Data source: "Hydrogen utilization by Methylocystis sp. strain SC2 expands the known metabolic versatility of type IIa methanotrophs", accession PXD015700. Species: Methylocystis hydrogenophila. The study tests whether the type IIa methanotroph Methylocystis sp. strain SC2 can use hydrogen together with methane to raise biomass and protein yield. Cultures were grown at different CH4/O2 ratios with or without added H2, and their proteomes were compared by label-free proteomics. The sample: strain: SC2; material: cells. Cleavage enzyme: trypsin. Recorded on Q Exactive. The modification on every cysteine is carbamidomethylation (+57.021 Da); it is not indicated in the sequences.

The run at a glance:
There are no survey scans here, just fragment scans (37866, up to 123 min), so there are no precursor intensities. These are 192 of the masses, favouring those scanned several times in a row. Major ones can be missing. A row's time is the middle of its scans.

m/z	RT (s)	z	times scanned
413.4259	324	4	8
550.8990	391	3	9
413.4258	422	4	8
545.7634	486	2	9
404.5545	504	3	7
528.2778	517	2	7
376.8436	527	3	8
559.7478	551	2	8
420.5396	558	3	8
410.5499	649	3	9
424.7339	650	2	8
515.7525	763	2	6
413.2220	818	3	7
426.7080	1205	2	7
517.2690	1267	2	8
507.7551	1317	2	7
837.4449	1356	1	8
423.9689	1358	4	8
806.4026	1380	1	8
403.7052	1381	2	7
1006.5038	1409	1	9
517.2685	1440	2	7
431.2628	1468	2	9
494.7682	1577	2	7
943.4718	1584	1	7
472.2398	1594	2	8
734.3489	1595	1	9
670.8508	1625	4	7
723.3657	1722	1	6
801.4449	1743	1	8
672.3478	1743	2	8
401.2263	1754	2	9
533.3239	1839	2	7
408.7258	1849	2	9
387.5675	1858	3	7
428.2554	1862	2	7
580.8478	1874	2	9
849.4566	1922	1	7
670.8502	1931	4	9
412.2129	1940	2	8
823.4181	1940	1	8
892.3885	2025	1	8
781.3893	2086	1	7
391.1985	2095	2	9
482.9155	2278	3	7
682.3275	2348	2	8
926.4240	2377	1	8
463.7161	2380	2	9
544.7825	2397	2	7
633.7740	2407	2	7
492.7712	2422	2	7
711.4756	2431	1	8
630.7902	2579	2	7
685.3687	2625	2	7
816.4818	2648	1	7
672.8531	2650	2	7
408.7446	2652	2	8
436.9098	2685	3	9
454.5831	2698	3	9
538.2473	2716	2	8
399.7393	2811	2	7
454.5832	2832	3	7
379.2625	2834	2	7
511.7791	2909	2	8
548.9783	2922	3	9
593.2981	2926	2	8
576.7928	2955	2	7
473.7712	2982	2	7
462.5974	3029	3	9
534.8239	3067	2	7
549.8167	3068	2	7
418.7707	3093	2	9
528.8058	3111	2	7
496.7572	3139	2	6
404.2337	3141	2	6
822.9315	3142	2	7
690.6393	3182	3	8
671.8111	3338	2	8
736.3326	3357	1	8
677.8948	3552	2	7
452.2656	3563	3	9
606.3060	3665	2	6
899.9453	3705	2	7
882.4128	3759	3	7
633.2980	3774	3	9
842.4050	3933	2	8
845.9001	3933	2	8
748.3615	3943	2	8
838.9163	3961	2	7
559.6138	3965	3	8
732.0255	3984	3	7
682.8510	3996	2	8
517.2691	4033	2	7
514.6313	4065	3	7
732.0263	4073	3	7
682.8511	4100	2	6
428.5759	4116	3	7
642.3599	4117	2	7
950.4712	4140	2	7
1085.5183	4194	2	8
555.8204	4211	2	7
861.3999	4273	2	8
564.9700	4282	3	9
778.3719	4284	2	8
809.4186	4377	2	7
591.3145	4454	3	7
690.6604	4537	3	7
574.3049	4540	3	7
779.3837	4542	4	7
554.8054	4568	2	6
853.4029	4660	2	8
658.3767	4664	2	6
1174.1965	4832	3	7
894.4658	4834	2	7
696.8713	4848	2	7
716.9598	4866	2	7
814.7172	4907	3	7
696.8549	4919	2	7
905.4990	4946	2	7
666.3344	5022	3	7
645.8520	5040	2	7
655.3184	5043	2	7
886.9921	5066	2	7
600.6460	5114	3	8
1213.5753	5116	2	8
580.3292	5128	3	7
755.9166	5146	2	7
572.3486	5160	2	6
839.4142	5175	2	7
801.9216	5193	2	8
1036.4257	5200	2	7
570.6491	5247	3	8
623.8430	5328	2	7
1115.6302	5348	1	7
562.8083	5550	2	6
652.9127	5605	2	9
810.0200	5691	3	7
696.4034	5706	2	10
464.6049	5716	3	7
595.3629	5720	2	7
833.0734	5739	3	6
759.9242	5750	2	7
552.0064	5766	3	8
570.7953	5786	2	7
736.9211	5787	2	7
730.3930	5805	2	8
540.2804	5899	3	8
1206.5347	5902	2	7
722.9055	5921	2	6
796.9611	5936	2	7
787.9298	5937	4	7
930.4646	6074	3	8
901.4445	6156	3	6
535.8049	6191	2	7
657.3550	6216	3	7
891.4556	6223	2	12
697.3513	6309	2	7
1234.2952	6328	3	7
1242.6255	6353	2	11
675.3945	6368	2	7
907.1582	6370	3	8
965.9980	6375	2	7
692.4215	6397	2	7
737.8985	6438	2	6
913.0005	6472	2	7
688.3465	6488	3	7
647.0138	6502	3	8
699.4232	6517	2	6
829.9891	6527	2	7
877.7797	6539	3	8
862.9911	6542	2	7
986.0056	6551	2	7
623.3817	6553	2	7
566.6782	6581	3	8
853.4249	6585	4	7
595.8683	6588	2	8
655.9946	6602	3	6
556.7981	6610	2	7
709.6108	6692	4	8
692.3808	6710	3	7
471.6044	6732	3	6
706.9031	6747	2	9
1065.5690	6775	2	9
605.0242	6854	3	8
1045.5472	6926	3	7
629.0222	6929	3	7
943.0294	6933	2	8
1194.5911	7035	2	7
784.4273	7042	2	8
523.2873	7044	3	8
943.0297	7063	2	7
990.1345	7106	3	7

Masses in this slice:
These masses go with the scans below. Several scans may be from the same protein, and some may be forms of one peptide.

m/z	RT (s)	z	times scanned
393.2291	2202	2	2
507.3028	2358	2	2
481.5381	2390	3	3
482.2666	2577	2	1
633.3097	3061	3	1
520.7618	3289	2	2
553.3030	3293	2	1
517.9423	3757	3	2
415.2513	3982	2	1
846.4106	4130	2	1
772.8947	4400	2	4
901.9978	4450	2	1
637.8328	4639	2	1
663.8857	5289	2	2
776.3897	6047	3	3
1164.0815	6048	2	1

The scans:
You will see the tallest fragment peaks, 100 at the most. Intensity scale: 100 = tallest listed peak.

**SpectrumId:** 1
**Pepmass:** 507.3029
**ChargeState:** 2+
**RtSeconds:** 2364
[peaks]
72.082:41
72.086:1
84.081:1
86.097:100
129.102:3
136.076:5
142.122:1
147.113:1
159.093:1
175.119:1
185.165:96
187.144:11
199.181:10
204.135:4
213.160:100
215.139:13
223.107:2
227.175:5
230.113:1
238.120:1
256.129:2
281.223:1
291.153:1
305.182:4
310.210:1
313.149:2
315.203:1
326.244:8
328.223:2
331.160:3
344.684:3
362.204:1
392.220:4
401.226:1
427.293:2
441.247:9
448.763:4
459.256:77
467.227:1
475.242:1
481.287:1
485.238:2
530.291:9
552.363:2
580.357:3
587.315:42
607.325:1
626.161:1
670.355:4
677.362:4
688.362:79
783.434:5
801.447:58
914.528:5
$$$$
Likeliest peptide: VLITGAPGTGK
Assignment confidence: secure, 99%
Protein: Sigma-54-dependent Fis family transcriptional regulator (F7D13_00665, A0ABX6ED90, Methylocystis rosea)
Peak assignments: imm(V) = 72.082, imm(K-17) = 84.081, imm(L/I) = 86.097, y1-18 = 129.102, y1 = 147.113, a2 = 185.165, int(IT-28) = 187.144, int(LI-28) = 199.181, y2 = 204.135, b2 = 213.160, int(IT) = 215.139, int(LI) = 227.175, int(TGA) = 230.113, int(PGT-18) = 238.120, int(PGT) = 256.129, y3 = 305.182, int(LIT-18) = 310.210, int(PGTG) = 313.149, b3 = 326.244, int(LIT) = 328.223, y8^2 = 344.684, y4 = 362.204, y9-18^2 = 392.220, y9^2 = 401.226, b4 = 427.293, y5-18 = 441.247, y10-18^2 = 448.763, y5 = 459.256, y6 = 530.291, y7 = 587.315, y8-18 = 670.355, y8 = 688.362, y9-18 = 783.434, y9 = 801.447, y10 = 914.528

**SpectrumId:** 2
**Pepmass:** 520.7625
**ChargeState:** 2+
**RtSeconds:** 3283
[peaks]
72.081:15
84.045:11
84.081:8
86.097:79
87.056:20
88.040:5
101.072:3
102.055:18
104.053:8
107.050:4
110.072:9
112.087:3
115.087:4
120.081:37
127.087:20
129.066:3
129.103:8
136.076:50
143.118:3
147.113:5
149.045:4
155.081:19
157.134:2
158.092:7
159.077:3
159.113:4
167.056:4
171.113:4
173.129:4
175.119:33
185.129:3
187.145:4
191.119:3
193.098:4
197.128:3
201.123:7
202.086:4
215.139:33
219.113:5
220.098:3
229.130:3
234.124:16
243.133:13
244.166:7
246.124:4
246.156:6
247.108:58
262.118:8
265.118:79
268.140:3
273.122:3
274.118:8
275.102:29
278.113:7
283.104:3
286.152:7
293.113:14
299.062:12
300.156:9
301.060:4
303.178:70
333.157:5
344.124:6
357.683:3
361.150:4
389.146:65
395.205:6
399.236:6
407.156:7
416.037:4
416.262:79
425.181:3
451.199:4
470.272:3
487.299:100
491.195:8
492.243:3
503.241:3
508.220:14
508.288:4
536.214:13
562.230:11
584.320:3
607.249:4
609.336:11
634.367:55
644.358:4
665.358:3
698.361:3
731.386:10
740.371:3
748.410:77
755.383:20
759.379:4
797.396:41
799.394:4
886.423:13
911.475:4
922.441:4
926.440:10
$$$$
Likeliest peptide: EYNFALGAR
Assignment confidence: secure, 99%
Protein: Peptidoglycan-associated lipoprotein (pal, A0ABX6EKX6, Methylocystis rosea)
Peak assignments: imm(E-18) = 84.045, imm(L/I) = 86.097, imm(N) = 87.056, int(GA-28) = 101.072, a1 = 102.055, imm(R-17) = 112.087, imm(F) = 120.081, int(GA) = 129.066, imm(Y) = 136.076, int(LG-28) = 143.118, int(AL-28) = 157.134, y1-17 = 158.092, int(LG) = 171.113, y1 = 175.119, int(AL) = 185.129, int(FA-28) = 191.119, int(FA) = 219.113, y2-17 = 229.130, int(NF-28) = 234.124, y2 = 246.156, int(NF) = 262.118, a2 = 265.118, b2-18 = 275.102, int(YN) = 278.113, y3-17 = 286.152, b2 = 293.113, y3 = 303.178, int(NFA) = 333.157, b3-18 = 389.146, y4-17 = 399.236, b3 = 407.156, y4 = 416.262, int(YNF) = 425.181, y5-17 = 470.272, y5 = 487.299, b4-18 = 536.214, b5-18 = 607.249, y6 = 634.367, y7-17 = 731.386, y7 = 748.410, y8 = 911.475

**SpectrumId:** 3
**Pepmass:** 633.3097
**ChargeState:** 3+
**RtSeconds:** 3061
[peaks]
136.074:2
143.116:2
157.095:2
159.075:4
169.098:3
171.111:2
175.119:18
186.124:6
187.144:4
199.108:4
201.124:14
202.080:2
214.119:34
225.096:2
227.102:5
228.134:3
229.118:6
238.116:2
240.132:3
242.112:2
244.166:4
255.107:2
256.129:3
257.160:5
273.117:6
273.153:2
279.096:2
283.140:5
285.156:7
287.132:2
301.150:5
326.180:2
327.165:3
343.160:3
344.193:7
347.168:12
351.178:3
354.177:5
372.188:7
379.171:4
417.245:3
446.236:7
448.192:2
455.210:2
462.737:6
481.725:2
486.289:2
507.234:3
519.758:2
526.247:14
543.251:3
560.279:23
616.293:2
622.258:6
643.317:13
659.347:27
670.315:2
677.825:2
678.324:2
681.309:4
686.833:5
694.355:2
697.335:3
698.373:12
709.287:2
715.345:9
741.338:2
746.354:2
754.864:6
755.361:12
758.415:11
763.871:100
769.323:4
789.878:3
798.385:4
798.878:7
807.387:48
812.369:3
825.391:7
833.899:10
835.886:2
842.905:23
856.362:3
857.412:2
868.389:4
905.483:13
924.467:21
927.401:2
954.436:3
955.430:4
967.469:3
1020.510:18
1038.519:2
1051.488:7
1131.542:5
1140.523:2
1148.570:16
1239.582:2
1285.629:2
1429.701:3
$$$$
Likeliest peptide: GGVASPGSHQDFVVNVGDR
Assignment confidence: secure, 99%
Protein: Peptidoglycan-associated lipoprotein (pal, A0ABX6EKX6, Methylocystis rosea)
Peak assignments: int(GV) = 157.095, int(AS) = 159.075, y1 = 175.119, a3 = 186.124, b3 = 214.119, int(SH) = 225.096, int(GVA) = 228.134, int(SPG) = 242.112, int(ASP) = 256.129, a4 = 257.160, y2-17 = 273.117, b4 = 285.156, a5 = 344.193, y3 = 347.168, b5-18 = 354.177, b5 = 372.188, int(PGSH) = 379.171, y4 = 446.236, int(PGSHQ) = 507.234, y5-17 = 543.251, y5 = 560.279, int(PGSHQD) = 622.258, y11^2 = 643.317, y6 = 659.347, y12-18^2 = 677.825, y12-17^2 = 678.324, y12^2 = 686.833, y13^2 = 715.345, y14-18^2 = 754.864, y14-17^2 = 755.361, y7 = 758.415, y14^2 = 763.871, y15-18^2 = 798.385, y15-17^2 = 798.878, y15^2 = 807.387, y16-18^2 = 833.899, y16^2 = 842.905, y8 = 905.483, y9 = 1020.510, y10-17 = 1131.542, y10 = 1148.570, b13 = 1239.582, y11 = 1285.629

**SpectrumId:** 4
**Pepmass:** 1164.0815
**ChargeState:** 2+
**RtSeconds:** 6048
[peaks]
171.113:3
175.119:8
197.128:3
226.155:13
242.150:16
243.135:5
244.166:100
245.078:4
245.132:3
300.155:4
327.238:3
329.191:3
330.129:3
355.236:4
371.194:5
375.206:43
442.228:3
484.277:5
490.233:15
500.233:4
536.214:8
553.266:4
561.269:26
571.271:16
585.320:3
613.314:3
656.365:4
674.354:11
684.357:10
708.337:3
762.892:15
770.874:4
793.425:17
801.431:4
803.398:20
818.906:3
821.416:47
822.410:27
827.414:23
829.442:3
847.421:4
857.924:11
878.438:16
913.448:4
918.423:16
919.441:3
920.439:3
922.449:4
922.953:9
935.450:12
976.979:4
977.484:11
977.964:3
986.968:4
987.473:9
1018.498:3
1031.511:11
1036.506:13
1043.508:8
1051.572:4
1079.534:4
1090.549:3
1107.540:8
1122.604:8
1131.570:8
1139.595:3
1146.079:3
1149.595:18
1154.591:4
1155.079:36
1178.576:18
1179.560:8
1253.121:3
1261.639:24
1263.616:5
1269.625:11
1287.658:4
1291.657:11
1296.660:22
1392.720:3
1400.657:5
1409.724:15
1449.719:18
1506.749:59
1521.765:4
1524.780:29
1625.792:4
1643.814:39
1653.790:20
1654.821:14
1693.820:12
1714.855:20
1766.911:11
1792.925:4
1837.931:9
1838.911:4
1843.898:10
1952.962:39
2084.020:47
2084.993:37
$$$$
Likeliest peptide: IGALEEAHGGTLFLDEIADMPK
Assignment confidence: secure, 99%
Protein: Sigma-54-dependent Fis family transcriptional regulator (F7D13_00665, A0ABX6ED90, Methylocystis rosea)
Peak assignments: b2 = 171.113, y2-18 = 226.155, b3 = 242.150, int(LE) = 243.135, y2 = 244.166, int(DE) = 245.078, int(IAD) = 300.155, a4 = 327.238, int(EEA) = 330.129, b4 = 355.236, int(GALE) = 371.194, y3 = 375.206, b5 = 484.277, y4 = 490.233, y5 = 561.269, b6 = 613.314, a7 = 656.365, y6 = 674.354, b7 = 684.357, b15^2 = 762.892, a8 = 793.425, y7 = 803.398, b8 = 821.416, y15^2 = 822.410, b16^2 = 827.414, y16^2 = 857.924, b9 = 878.438, y17-18^2 = 913.448, y8 = 918.423, y17^2 = 922.449, y17^2+i = 922.953, b10 = 935.450, b19^2 = 976.979, y18-18^2 = 977.964, y18^2 = 986.968, y18^2+i = 987.473, b11-18 = 1018.498, y9 = 1031.511, b11 = 1036.506, y19^2 = 1043.508, y21^2 = 1107.540, b12-18 = 1131.570, b12 = 1149.595, p-18^2 = 1155.079, y10 = 1178.576, y11 = 1291.657, b13 = 1296.660, y12 = 1392.720, y13 = 1449.719, y14 = 1506.749, b15 = 1524.780, y15-18 = 1625.792, y15 = 1643.814, y16 = 1714.855, b17 = 1766.911, b18 = 1837.931, y17 = 1843.898, b19 = 1952.962, b20 = 2084.020

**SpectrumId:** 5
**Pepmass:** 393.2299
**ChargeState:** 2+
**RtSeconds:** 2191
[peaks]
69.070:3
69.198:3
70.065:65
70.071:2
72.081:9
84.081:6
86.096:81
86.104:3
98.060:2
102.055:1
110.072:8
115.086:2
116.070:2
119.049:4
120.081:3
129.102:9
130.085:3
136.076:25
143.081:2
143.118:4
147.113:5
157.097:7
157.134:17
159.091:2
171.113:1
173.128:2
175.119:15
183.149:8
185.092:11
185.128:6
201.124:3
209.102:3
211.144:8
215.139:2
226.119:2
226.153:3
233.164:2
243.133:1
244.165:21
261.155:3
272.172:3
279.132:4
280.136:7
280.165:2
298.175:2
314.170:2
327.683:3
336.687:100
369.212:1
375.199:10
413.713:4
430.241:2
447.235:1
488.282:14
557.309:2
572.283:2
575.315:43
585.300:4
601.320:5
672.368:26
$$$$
Likeliest peptide: IPSLAER
Assignment confidence: probable, 95%
Protein: Sigma-54-dependent Fis family transcriptional regulator (F7D13_00665, A0ABX6ED90, Methylocystis rosea)
Peak assignments: imm(P) = 70.065, imm(L/I) = 86.096, imm(E) = 102.055, int(PS-28) = 157.097, int(LA-28) = 157.134, int(SL-28) = 173.128, y1 = 175.119, a2 = 183.149, int(PS) = 185.092, int(LA) = 185.128, int(SL) = 201.124, b2 = 211.144, b3-18 = 280.165, b3 = 298.175, int(LAE) = 314.170, y6-18^2 = 327.683, y6^2 = 336.687, int(PSLA) = 369.212, y3 = 375.199, y4 = 488.282, y5-18 = 557.309, y5 = 575.315, y6 = 672.368

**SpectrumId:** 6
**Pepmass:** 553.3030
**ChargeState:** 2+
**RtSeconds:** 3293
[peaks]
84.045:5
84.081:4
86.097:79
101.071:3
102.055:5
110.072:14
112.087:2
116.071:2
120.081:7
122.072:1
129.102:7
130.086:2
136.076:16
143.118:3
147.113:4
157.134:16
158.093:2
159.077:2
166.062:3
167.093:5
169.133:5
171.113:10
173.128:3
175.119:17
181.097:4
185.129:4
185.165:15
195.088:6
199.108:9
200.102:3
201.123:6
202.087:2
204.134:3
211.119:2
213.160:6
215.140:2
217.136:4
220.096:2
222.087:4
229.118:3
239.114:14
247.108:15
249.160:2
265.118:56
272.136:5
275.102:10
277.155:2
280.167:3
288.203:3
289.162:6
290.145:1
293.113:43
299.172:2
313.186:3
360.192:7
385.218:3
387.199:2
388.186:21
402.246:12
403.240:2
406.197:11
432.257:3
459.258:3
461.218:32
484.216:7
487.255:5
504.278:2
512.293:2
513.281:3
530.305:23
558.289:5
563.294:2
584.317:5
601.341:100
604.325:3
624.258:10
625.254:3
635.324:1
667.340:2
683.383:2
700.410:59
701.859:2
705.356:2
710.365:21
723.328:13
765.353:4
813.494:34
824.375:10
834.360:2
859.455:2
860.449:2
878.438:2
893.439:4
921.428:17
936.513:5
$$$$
Likeliest peptide: EYLVAQLNR
Assignment confidence: secure, 99%
Protein: Sigma-54-dependent Fis family transcriptional regulator (F7D13_00665, A0ABX6ED90, Methylocystis rosea)
Peak assignments: imm(E-18) = 84.045, imm(L/I) = 86.097, imm(Q) = 101.071, a1 = 102.055, imm(R-17) = 112.087, imm(Y) = 136.076, int(VA-28) = 143.118, y1-17 = 158.093, int(VA) = 171.113, y1 = 175.119, int(LV-28) = 185.165, int(AQ) = 200.102, int(LV) = 213.160, int(YL-28) = 249.160, a2 = 265.118, y2-17 = 272.136, b2-18 = 275.102, int(YL) = 277.155, y2 = 289.162, b2 = 293.113, int(VAQ) = 299.172, int(AQL) = 313.186, y3-17 = 385.218, b3-18 = 388.186, y3 = 402.246, b3 = 406.197, b4-18 = 487.255, y4-18 = 512.293, y4-17 = 513.281, y4 = 530.305, b5-18 = 558.289, y5-17 = 584.317, y5 = 601.341, y6-17 = 683.383, y6 = 700.410, y7 = 813.494

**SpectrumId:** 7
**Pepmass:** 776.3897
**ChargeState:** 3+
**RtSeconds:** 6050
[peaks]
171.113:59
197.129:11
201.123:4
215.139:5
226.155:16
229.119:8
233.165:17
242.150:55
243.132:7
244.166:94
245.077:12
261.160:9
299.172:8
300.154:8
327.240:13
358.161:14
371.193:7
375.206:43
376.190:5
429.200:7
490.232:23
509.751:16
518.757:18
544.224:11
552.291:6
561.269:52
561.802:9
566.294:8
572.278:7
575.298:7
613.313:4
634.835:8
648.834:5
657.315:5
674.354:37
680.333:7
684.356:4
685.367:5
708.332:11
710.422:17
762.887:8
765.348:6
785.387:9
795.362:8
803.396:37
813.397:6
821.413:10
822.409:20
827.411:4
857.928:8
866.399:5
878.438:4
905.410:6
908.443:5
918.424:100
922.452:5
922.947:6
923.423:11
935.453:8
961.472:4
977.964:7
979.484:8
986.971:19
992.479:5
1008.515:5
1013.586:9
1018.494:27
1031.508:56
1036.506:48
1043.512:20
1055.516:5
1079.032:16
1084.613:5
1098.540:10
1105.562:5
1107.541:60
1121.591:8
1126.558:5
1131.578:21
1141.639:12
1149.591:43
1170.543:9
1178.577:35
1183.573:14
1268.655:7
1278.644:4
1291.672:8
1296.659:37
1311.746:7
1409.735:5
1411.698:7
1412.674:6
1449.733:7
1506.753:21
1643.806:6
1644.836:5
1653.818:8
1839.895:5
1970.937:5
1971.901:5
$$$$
Same neutral mass as scan 4, at another charge and at about the same time. The peaks in common include that scan's y14, y15, y15^2, y16^2, y17^2, y18^2, y19^2 and y21^2.
Likeliest peptide: IGALEEAHGGTLFLDEIADMPK
Assignment confidence: secure, 99%
Protein: Sigma-54-dependent Fis family transcriptional regulator (F7D13_00665, A0ABX6ED90, Methylocystis rosea)
Peak assignments: b2 = 171.113, int(TL-18) = 197.129, int(LD-28) = 201.123, int(TL) = 215.139, y2-18 = 226.155, int(LD) = 229.119, int(LF-28) = 233.165, b3 = 242.150, int(LE) = 243.132, y2 = 244.166, int(DE) = 245.077, int(LF) = 261.160, int(IAD) = 300.154, int(LDE) = 358.161, int(GALE) = 371.193, y3 = 375.206, int(FLD) = 376.190, int(DEIA) = 429.200, y4 = 490.232, b11-18^2 = 509.751, b11^2 = 518.757, y5 = 561.269, b12-18^2 = 566.294, b12^2 = 575.298, b6 = 613.313, b13^2 = 648.834, y6 = 674.354, b7 = 684.356, b15^2 = 762.887, y7-18 = 785.387, y7 = 803.396, y15-18^2 = 813.397, b8 = 821.413, y15^2 = 822.409, b16^2 = 827.411, y16^2 = 857.928, b9 = 878.438, y8 = 918.424, y17^2 = 922.452, y17^2+i = 922.947, b10 = 935.453, y18-18^2 = 977.964, y18^2 = 986.971, a11 = 1008.515, b11-18 = 1018.494, y9 = 1031.508, b11 = 1036.506, y19^2 = 1043.512, y20^2 = 1079.032, y21-18^2 = 1098.540, y21^2 = 1107.541, a12 = 1121.591, b12-18 = 1131.578, b12 = 1149.591, y10 = 1178.577, a13 = 1268.655, b13-18 = 1278.644, y11 = 1291.672, b13 = 1296.659, b14 = 1409.735, y13 = 1449.733, y14 = 1506.753, y15 = 1643.806, b16 = 1653.818
Likely also present: IQGIGAGFVPPILDR (2+), giving b3 = 299.172, y6 = 710.422, y10 = 1084.613, y11 = 1141.639, y13 = 1311.746

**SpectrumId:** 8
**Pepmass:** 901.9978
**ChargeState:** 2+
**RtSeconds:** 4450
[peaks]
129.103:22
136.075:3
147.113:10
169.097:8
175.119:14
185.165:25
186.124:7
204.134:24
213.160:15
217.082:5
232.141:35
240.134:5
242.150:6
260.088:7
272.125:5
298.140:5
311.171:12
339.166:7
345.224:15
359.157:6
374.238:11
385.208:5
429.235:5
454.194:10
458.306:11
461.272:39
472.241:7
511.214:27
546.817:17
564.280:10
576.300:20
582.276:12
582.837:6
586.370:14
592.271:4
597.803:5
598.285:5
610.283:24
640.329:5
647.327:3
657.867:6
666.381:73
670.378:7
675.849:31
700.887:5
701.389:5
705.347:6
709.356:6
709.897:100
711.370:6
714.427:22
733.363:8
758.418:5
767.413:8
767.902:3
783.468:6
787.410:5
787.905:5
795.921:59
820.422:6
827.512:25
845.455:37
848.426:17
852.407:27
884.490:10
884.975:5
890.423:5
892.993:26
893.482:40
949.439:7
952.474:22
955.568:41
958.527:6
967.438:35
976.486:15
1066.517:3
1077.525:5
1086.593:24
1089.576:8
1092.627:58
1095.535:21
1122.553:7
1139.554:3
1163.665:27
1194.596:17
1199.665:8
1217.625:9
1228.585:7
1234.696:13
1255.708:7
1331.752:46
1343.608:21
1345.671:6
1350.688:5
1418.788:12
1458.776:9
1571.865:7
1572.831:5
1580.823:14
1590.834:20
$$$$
Likeliest peptide: IVGDSPAAHQLQQLIGR
Assignment confidence: secure, 99%
Protein: Sigma-54-dependent Fis family transcriptional regulator (F7D13_00665, A0ABX6ED90, Methylocystis rosea)
Peak assignments: int(PA) = 169.097, y1 = 175.119, a2 = 185.165, b2 = 213.160, y2 = 232.141, int(PAA) = 240.134, int(QL) = 242.150, int(GDS) = 260.088, int(VGD) = 272.125, y3 = 345.224, int(VGDS) = 359.157, b4 = 385.208, y4 = 458.306, b5 = 472.241, y9^2 = 546.817, y5 = 586.370, b7 = 640.329, y12-17^2 = 657.867, y12^2 = 666.381, y13-18^2 = 700.887, y13-17^2 = 701.389, y13^2 = 709.897, b8 = 711.370, y6 = 714.427, y14^2 = 767.413, y15-17^2 = 787.410, y15^2 = 795.921, y7 = 827.512, y16^2 = 845.455, b9 = 848.426, p-18^2 = 892.993, p-17^2 = 893.482, y8 = 955.568, b10 = 976.486, b11 = 1089.576, y9 = 1092.627, y10 = 1163.665, b12 = 1217.625, y11 = 1234.696, y12 = 1331.752, y13 = 1418.788, b14 = 1458.776, b15 = 1571.865, y15-18 = 1572.831, y15 = 1590.834

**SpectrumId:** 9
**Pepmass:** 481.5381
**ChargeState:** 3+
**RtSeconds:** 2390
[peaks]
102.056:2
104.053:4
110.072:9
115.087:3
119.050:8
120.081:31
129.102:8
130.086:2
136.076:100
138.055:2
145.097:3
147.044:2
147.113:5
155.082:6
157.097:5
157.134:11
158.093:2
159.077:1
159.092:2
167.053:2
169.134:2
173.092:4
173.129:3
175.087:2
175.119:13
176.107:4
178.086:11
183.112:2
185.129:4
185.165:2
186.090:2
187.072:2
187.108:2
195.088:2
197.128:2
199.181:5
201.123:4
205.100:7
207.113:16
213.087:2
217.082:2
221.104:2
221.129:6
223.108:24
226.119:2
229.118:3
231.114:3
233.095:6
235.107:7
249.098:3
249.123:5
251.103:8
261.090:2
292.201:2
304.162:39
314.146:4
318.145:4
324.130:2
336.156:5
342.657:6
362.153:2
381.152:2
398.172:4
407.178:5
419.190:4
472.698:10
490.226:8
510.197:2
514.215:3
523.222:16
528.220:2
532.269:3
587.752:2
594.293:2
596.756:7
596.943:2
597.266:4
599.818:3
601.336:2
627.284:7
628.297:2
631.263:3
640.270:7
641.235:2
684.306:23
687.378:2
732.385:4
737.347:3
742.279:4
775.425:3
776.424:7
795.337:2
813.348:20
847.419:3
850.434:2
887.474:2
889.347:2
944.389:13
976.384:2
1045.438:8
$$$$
Likeliest peptide: YSFTMEGHADER
Assignment confidence: secure, 99%
Protein: Peptidoglycan-associated lipoprotein (pal, A0ABX6EKX6, Methylocystis rosea)
Peak assignments: imm(E) = 102.056, imm(M) = 104.053, imm(H) = 110.072, imm(F) = 120.081, imm(Y) = 136.076, y1-17 = 158.093, int(EG-28) = 159.077, y1 = 175.119, int(EG) = 187.072, int(GH) = 195.088, int(SF-28) = 207.113, int(FT-28) = 221.129, a2 = 223.108, int(FT-18) = 231.114, b2-18 = 233.095, int(SF) = 235.107, int(FT) = 249.123, b2 = 251.103, int(ME) = 261.090, y2 = 304.162, y5^2 = 314.146, int(SFT-18) = 318.145, int(EGH) = 324.130, int(SFT) = 336.156, y6^2 = 342.657, int(GHAD) = 381.152, b3 = 398.172, y7^2 = 407.178, y3 = 419.190, y8^2 = 472.698, y4 = 490.226, y9-18^2 = 514.215, y9^2 = 523.222, y10-18^2 = 587.752, y10^2 = 596.756, y5 = 627.284, y11-18^2 = 631.263, y11^2 = 640.270, y6 = 684.306, y7-18 = 795.337, y7 = 813.348, y8 = 944.389, y9 = 1045.438

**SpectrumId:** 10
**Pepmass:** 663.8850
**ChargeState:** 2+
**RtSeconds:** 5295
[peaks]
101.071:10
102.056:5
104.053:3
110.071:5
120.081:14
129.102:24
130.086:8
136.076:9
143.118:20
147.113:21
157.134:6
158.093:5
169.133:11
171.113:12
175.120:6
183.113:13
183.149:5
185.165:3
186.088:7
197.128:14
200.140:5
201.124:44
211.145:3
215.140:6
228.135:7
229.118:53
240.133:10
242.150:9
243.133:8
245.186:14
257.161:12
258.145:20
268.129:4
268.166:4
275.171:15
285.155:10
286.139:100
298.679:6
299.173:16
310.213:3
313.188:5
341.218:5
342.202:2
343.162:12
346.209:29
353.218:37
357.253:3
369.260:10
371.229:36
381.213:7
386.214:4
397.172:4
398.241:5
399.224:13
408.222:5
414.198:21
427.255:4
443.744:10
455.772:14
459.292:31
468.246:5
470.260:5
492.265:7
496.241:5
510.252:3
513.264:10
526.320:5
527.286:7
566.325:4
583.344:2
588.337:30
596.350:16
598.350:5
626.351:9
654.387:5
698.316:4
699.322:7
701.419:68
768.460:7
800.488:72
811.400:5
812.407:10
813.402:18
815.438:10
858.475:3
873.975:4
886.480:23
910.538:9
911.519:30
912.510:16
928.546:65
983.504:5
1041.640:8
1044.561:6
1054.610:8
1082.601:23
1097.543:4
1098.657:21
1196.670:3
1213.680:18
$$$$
Likeliest peptide: LDGLQVLE[+14.0157]VAQK
Assignment confidence: outside chance, 35%
Protein: Sigma-54-dependent Fis family transcriptional regulator (F7D13_00665, A0ABX6ED90, Methylocystis rosea), if the peptide is right
Peak assignments: imm(Q) = 101.071, y1-18 = 129.102, y1-17 = 130.086, int(GL-28) = 143.118, y1 = 147.113, int(GL) = 171.113, int(QV-28) = 200.140, a2 = 201.124, int(E[+14.0157]V-28) = 215.140, int(QV) = 228.135, b2 = 229.118, int(LQ) = 242.150, int(E[+14.0157]V) = 243.133, y2-18 = 257.161, a3 = 258.145, b3-18 = 268.129, y2 = 275.171, b3 = 286.139, int(GLQ) = 299.173, int(LQV) = 341.218, y3 = 346.209, a4 = 371.229, b4-18 = 381.213, int(GLQV) = 398.241, b4 = 399.224, int(DGLQ) = 414.198, int(LE[+14.0157]VA) = 427.255, y8-18^2 = 455.772, b5-17 = 510.252, b5 = 527.286, y5 = 588.337, b6 = 626.351, y6 = 701.419, y7 = 800.488, y8-18 = 910.538, y8-17 = 911.519, y8 = 928.546, y9 = 1041.640, y10 = 1098.657, y11 = 1213.680

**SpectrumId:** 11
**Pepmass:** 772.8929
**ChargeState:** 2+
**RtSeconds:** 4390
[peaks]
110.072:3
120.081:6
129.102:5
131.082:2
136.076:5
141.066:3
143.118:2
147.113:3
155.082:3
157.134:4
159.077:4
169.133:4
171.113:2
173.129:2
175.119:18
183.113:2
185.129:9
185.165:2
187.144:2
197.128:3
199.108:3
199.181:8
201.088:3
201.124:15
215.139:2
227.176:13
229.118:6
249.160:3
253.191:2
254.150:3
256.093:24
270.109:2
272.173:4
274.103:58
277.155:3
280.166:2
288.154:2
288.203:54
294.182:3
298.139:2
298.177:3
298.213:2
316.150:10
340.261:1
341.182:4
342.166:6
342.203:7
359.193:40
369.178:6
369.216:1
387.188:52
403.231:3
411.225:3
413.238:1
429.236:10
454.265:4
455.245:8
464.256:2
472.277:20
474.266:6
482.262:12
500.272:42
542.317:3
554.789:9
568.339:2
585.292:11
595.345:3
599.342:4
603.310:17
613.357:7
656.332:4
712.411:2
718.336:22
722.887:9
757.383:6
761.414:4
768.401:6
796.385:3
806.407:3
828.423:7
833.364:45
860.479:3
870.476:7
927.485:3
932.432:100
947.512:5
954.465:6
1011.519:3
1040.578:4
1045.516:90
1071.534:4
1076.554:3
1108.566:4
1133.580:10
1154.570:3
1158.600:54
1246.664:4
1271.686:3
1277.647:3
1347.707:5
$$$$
Likeliest peptide: ASDILIVDDEADIR
Assignment confidence: secure, 99%
Protein: a variant or close relative of Sigma-54-dependent Fis family transcriptional regulator (F7D13_00665, A0ABX6ED90, Methylocystis rosea)
Peak assignments: a2 = 131.082, b2-18 = 141.066, b2 = 159.077, y1 = 175.119, int(IL-28) = 199.181, int(EA) = 201.088, int(DI-28) = 201.124, int(IL) = 227.176, int(DI) = 229.118, b3-18 = 256.093, b3 = 274.103, y2 = 288.203, int(SDI-18) = 298.139, int(SDI) = 316.150, int(ILI) = 340.261, int(DIL) = 342.203, a4 = 359.193, b4-18 = 369.178, b4 = 387.188, y3 = 403.231, int(SDIL) = 429.236, a5 = 472.277, y4 = 474.266, b5-18 = 482.262, b5 = 500.272, b6-18 = 595.345, y5 = 603.310, b6 = 613.357, y6 = 718.336, y7 = 833.364, y8 = 932.432, y9 = 1045.516, y10 = 1158.600, y11 = 1271.686

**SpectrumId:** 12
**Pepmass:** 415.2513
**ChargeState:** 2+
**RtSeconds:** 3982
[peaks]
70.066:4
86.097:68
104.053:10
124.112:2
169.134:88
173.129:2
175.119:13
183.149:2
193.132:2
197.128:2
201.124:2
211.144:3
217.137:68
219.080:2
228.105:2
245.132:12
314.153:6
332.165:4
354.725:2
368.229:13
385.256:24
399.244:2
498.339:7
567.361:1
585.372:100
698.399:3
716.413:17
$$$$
Likeliest peptide: LMSLPLR
Assignment confidence: secure, 99%
Protein: Sigma-54-dependent Fis family transcriptional regulator (F7D13_00665, A0ABX6ED90, Methylocystis rosea)
Peak assignments: imm(P) = 70.066, imm(L/I) = 86.097, imm(M) = 104.053, int(SL-28) = 173.129, y1 = 175.119, int(LP-28) = 183.149, int(SL) = 201.124, int(LP) = 211.144, a2 = 217.137, int(MS) = 219.080, b2 = 245.132, b3-18 = 314.153, b3 = 332.165, y3-17 = 368.229, y3 = 385.256, y4 = 498.339, y5-18 = 567.361, y5 = 585.372, y6-18 = 698.399, y6 = 716.413

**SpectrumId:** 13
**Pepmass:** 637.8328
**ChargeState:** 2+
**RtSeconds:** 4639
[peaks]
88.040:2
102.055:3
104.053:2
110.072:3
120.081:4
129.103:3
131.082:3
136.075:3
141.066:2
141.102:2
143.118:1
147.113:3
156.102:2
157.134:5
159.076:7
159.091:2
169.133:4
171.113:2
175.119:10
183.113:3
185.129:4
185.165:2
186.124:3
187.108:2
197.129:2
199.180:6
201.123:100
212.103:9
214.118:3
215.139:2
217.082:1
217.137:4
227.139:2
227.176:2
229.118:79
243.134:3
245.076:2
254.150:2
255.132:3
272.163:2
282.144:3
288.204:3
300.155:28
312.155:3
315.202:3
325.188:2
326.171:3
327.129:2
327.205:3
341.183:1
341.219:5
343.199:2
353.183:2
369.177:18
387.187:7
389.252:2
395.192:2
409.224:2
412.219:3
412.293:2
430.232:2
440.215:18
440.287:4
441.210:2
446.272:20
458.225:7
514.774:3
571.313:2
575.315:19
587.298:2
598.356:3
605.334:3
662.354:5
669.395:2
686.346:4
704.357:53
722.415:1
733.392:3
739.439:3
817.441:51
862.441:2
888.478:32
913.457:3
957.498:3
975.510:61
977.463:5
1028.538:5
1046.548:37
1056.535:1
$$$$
Likeliest peptide: DLASAIEEGTLR
Assignment confidence: secure, 99%
Protein: Sigma-54-dependent Fis family transcriptional regulator (F7D13_00665, A0ABX6ED90, Methylocystis rosea)
Peak assignments: a1 = 88.040, imm(E) = 102.055, int(AS-28) = 131.082, int(AS-18) = 141.066, int(LA-28) = 157.134, int(AS) = 159.076, y1 = 175.119, int(LA) = 185.129, int(TL-18) = 197.129, a2 = 201.123, int(TL) = 215.139, b2 = 229.118, int(IE) = 243.134, a3 = 272.163, b3-18 = 282.144, y2 = 288.204, b3 = 300.155, int(LASA) = 343.199, b4-18 = 369.177, b4 = 387.187, y3 = 389.252, y7^2 = 409.224, a5 = 430.232, b5-18 = 440.215, y4 = 446.272, b5 = 458.225, y10-18^2 = 514.774, b6 = 571.313, y5 = 575.315, y6-18 = 686.346, y6 = 704.357, y7 = 817.441, y8 = 888.478, y9-18 = 957.498, y9 = 975.510, y10-18 = 1028.538, y10 = 1046.548

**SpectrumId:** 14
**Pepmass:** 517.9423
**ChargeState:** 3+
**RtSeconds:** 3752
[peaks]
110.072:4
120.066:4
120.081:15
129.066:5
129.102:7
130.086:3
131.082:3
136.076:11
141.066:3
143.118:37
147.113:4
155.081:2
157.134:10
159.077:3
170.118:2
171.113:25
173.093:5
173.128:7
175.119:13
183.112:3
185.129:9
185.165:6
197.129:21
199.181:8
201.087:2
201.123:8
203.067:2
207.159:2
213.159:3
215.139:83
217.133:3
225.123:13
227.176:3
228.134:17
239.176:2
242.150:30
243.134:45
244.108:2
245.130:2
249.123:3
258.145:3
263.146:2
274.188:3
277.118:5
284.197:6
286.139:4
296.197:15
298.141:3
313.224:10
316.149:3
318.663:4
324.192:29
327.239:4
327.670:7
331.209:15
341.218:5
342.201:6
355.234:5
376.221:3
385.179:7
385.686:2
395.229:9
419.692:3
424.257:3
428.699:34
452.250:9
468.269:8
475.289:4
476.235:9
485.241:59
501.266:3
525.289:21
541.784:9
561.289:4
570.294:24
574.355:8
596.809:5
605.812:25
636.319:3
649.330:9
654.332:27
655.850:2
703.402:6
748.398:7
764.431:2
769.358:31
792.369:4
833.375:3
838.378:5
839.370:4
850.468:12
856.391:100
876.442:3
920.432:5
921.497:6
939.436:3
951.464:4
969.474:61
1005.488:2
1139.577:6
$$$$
Likeliest peptide: ELVAGILSDEGHGVR
Assignment confidence: secure, 99%
Protein: Sigma-54-dependent Fis family transcriptional regulator (F7D13_00665, A0ABX6ED90, Methylocystis rosea)
Peak assignments: imm(H) = 110.072, int(AG) = 129.066, int(VA-28) = 143.118, int(VA) = 171.113, int(LS-28) = 173.128, y1 = 175.119, int(LS-18) = 183.112, int(LV-28) = 185.165, int(IL-28) = 199.181, int(LS) = 201.123, int(SD) = 203.067, int(LV) = 213.159, a2 = 215.139, b2-18 = 225.123, int(IL) = 227.176, int(VAG) = 228.134, int(AGI) = 242.150, b2 = 243.134, y5^2 = 263.146, y2 = 274.188, int(LVA) = 284.197, int(LSD-18) = 298.141, int(LSD) = 316.149, y6-18^2 = 318.663, b3-18 = 324.192, y6^2 = 327.670, y3 = 331.209, int(LVAG) = 341.218, b3 = 342.201, int(AGIL) = 355.234, y7^2 = 385.179, b4-18 = 395.229, y8-18^2 = 419.692, y8^2 = 428.699, b5-18 = 452.250, y4 = 468.269, y9-18^2 = 476.235, y9^2 = 485.241, y5 = 525.289, y10^2 = 541.784, y11-18^2 = 561.289, y11^2 = 570.294, y12-18^2 = 596.809, y12^2 = 605.812, y6-18 = 636.319, y6 = 654.332, y7 = 769.358, y8-18 = 838.378, y8-17 = 839.370, y8 = 856.391, y9-18 = 951.464, y9 = 969.474, y11 = 1139.577

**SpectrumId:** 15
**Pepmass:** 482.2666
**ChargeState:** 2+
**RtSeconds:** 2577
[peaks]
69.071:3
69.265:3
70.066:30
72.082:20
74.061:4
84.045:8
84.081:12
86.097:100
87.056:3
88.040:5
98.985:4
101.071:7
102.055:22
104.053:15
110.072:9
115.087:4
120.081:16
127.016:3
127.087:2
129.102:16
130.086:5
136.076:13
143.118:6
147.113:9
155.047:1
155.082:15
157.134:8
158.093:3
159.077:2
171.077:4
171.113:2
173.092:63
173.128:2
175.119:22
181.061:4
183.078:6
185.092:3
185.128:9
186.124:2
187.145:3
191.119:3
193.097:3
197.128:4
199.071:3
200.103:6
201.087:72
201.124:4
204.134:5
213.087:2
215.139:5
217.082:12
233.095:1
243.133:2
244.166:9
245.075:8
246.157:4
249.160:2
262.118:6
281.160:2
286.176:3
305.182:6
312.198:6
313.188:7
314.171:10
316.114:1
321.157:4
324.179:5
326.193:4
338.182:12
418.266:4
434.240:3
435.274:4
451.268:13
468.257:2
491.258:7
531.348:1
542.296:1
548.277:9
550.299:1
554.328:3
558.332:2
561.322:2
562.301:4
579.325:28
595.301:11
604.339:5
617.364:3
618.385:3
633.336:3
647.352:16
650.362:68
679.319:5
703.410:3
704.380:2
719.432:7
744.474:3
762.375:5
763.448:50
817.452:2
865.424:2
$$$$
Likeliest peptide: ALEAYQLR
Assignment confidence: probable, 95%
Protein: Sigma-54-dependent Fis family transcriptional regulator (F7D13_00665, A0ABX6ED90, Methylocystis rosea)
Peak assignments: imm(E-18) = 84.045, imm(L/I) = 86.097, imm(Q) = 101.071, imm(E) = 102.055, imm(Y) = 136.076, a2 = 157.134, y1-17 = 158.093, y1 = 175.119, b2 = 185.128, a3 = 286.176, b3 = 314.171, b5 = 548.277, y4-17 = 562.301, y4 = 579.325, y5-17 = 633.336, y5 = 650.362, y6-17 = 762.375

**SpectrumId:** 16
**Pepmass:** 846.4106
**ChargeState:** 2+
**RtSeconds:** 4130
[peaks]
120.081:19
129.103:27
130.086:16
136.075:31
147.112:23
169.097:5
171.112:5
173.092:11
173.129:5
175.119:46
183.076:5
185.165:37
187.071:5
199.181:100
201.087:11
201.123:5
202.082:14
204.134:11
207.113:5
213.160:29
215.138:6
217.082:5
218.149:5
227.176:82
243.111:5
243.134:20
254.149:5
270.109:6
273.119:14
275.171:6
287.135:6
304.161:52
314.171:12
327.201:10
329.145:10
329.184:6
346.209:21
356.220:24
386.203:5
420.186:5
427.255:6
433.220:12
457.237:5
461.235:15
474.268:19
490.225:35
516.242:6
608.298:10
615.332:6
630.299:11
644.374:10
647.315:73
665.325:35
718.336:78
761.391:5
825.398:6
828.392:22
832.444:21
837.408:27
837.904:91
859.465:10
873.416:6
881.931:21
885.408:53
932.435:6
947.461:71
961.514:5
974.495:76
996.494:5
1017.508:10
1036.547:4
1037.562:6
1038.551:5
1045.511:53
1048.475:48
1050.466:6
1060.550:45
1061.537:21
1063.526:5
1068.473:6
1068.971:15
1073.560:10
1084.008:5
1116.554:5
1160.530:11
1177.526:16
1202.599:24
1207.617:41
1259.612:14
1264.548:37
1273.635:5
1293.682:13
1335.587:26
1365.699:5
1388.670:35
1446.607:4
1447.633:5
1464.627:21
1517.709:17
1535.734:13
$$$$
Likeliest peptide: no confident match

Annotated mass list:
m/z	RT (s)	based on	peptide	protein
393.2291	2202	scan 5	IPSLAER	Sigma-54-dependent Fis family transcriptional regulator (A0ABX6ED90)
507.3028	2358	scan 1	VLITGAPGTGK	Sigma-54-dependent Fis family transcriptional regulator (A0ABX6ED90)
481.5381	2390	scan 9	YSFTMEGHADER	pal
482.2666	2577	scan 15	ALEAYQLR	Sigma-54-dependent Fis family transcriptional regulator (A0ABX6ED90)
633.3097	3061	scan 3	GGVASPGSHQDFVVNVGDR	pal
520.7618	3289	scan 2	EYNFALGAR	pal
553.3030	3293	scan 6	EYLVAQLNR	Sigma-54-dependent Fis family transcriptional regulator (A0ABX6ED90)
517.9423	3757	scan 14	ELVAGILSDEGHGVR	Sigma-54-dependent Fis family transcriptional regulator (A0ABX6ED90)
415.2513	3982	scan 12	LMSLPLR	Sigma-54-dependent Fis family transcriptional regulator (A0ABX6ED90)
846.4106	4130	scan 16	unknown	-
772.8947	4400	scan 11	ASDILIVDDEADIR	a variant or close relative of Sigma-54-dependent Fis family transcriptional regulator (A0ABX6ED90)
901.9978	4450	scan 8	IVGDSPAAHQLQQLIGR	Sigma-54-dependent Fis family transcriptional regulator (A0ABX6ED90)
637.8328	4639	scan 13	DLASAIEEGTLR	Sigma-54-dependent Fis family transcriptional regulator (A0ABX6ED90)
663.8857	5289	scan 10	LDGLQVLE[+14.0157]VAQK (only a guess)	Sigma-54-dependent Fis family transcriptional regulator (A0ABX6ED90), if the peptide is right
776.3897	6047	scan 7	IGALEEAHGGTLFLDEIADMPK	Sigma-54-dependent Fis family transcriptional regulator (A0ABX6ED90)
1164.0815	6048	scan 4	IGALEEAHGGTLFLDEIADMPK	Sigma-54-dependent Fis family transcriptional regulator (A0ABX6ED90)

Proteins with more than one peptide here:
- Scans 1, 4, 5, 6, 7, 8, 11, 12, 13, 14 and 15: 10 peptides of Sigma-54-dependent Fis family transcriptional regulator (F7D13_00665, A0ABX6ED90, Methylocystis rosea) or of its close relatives. Scan 10 may belong here too.
- Scans 2, 3 and 9: 3 peptides of Peptidoglycan-associated lipoprotein (pal, A0ABX6EKX6, Methylocystis rosea). These scans cover residues 49-67, 98-109 and 113-121 of its 175 residues.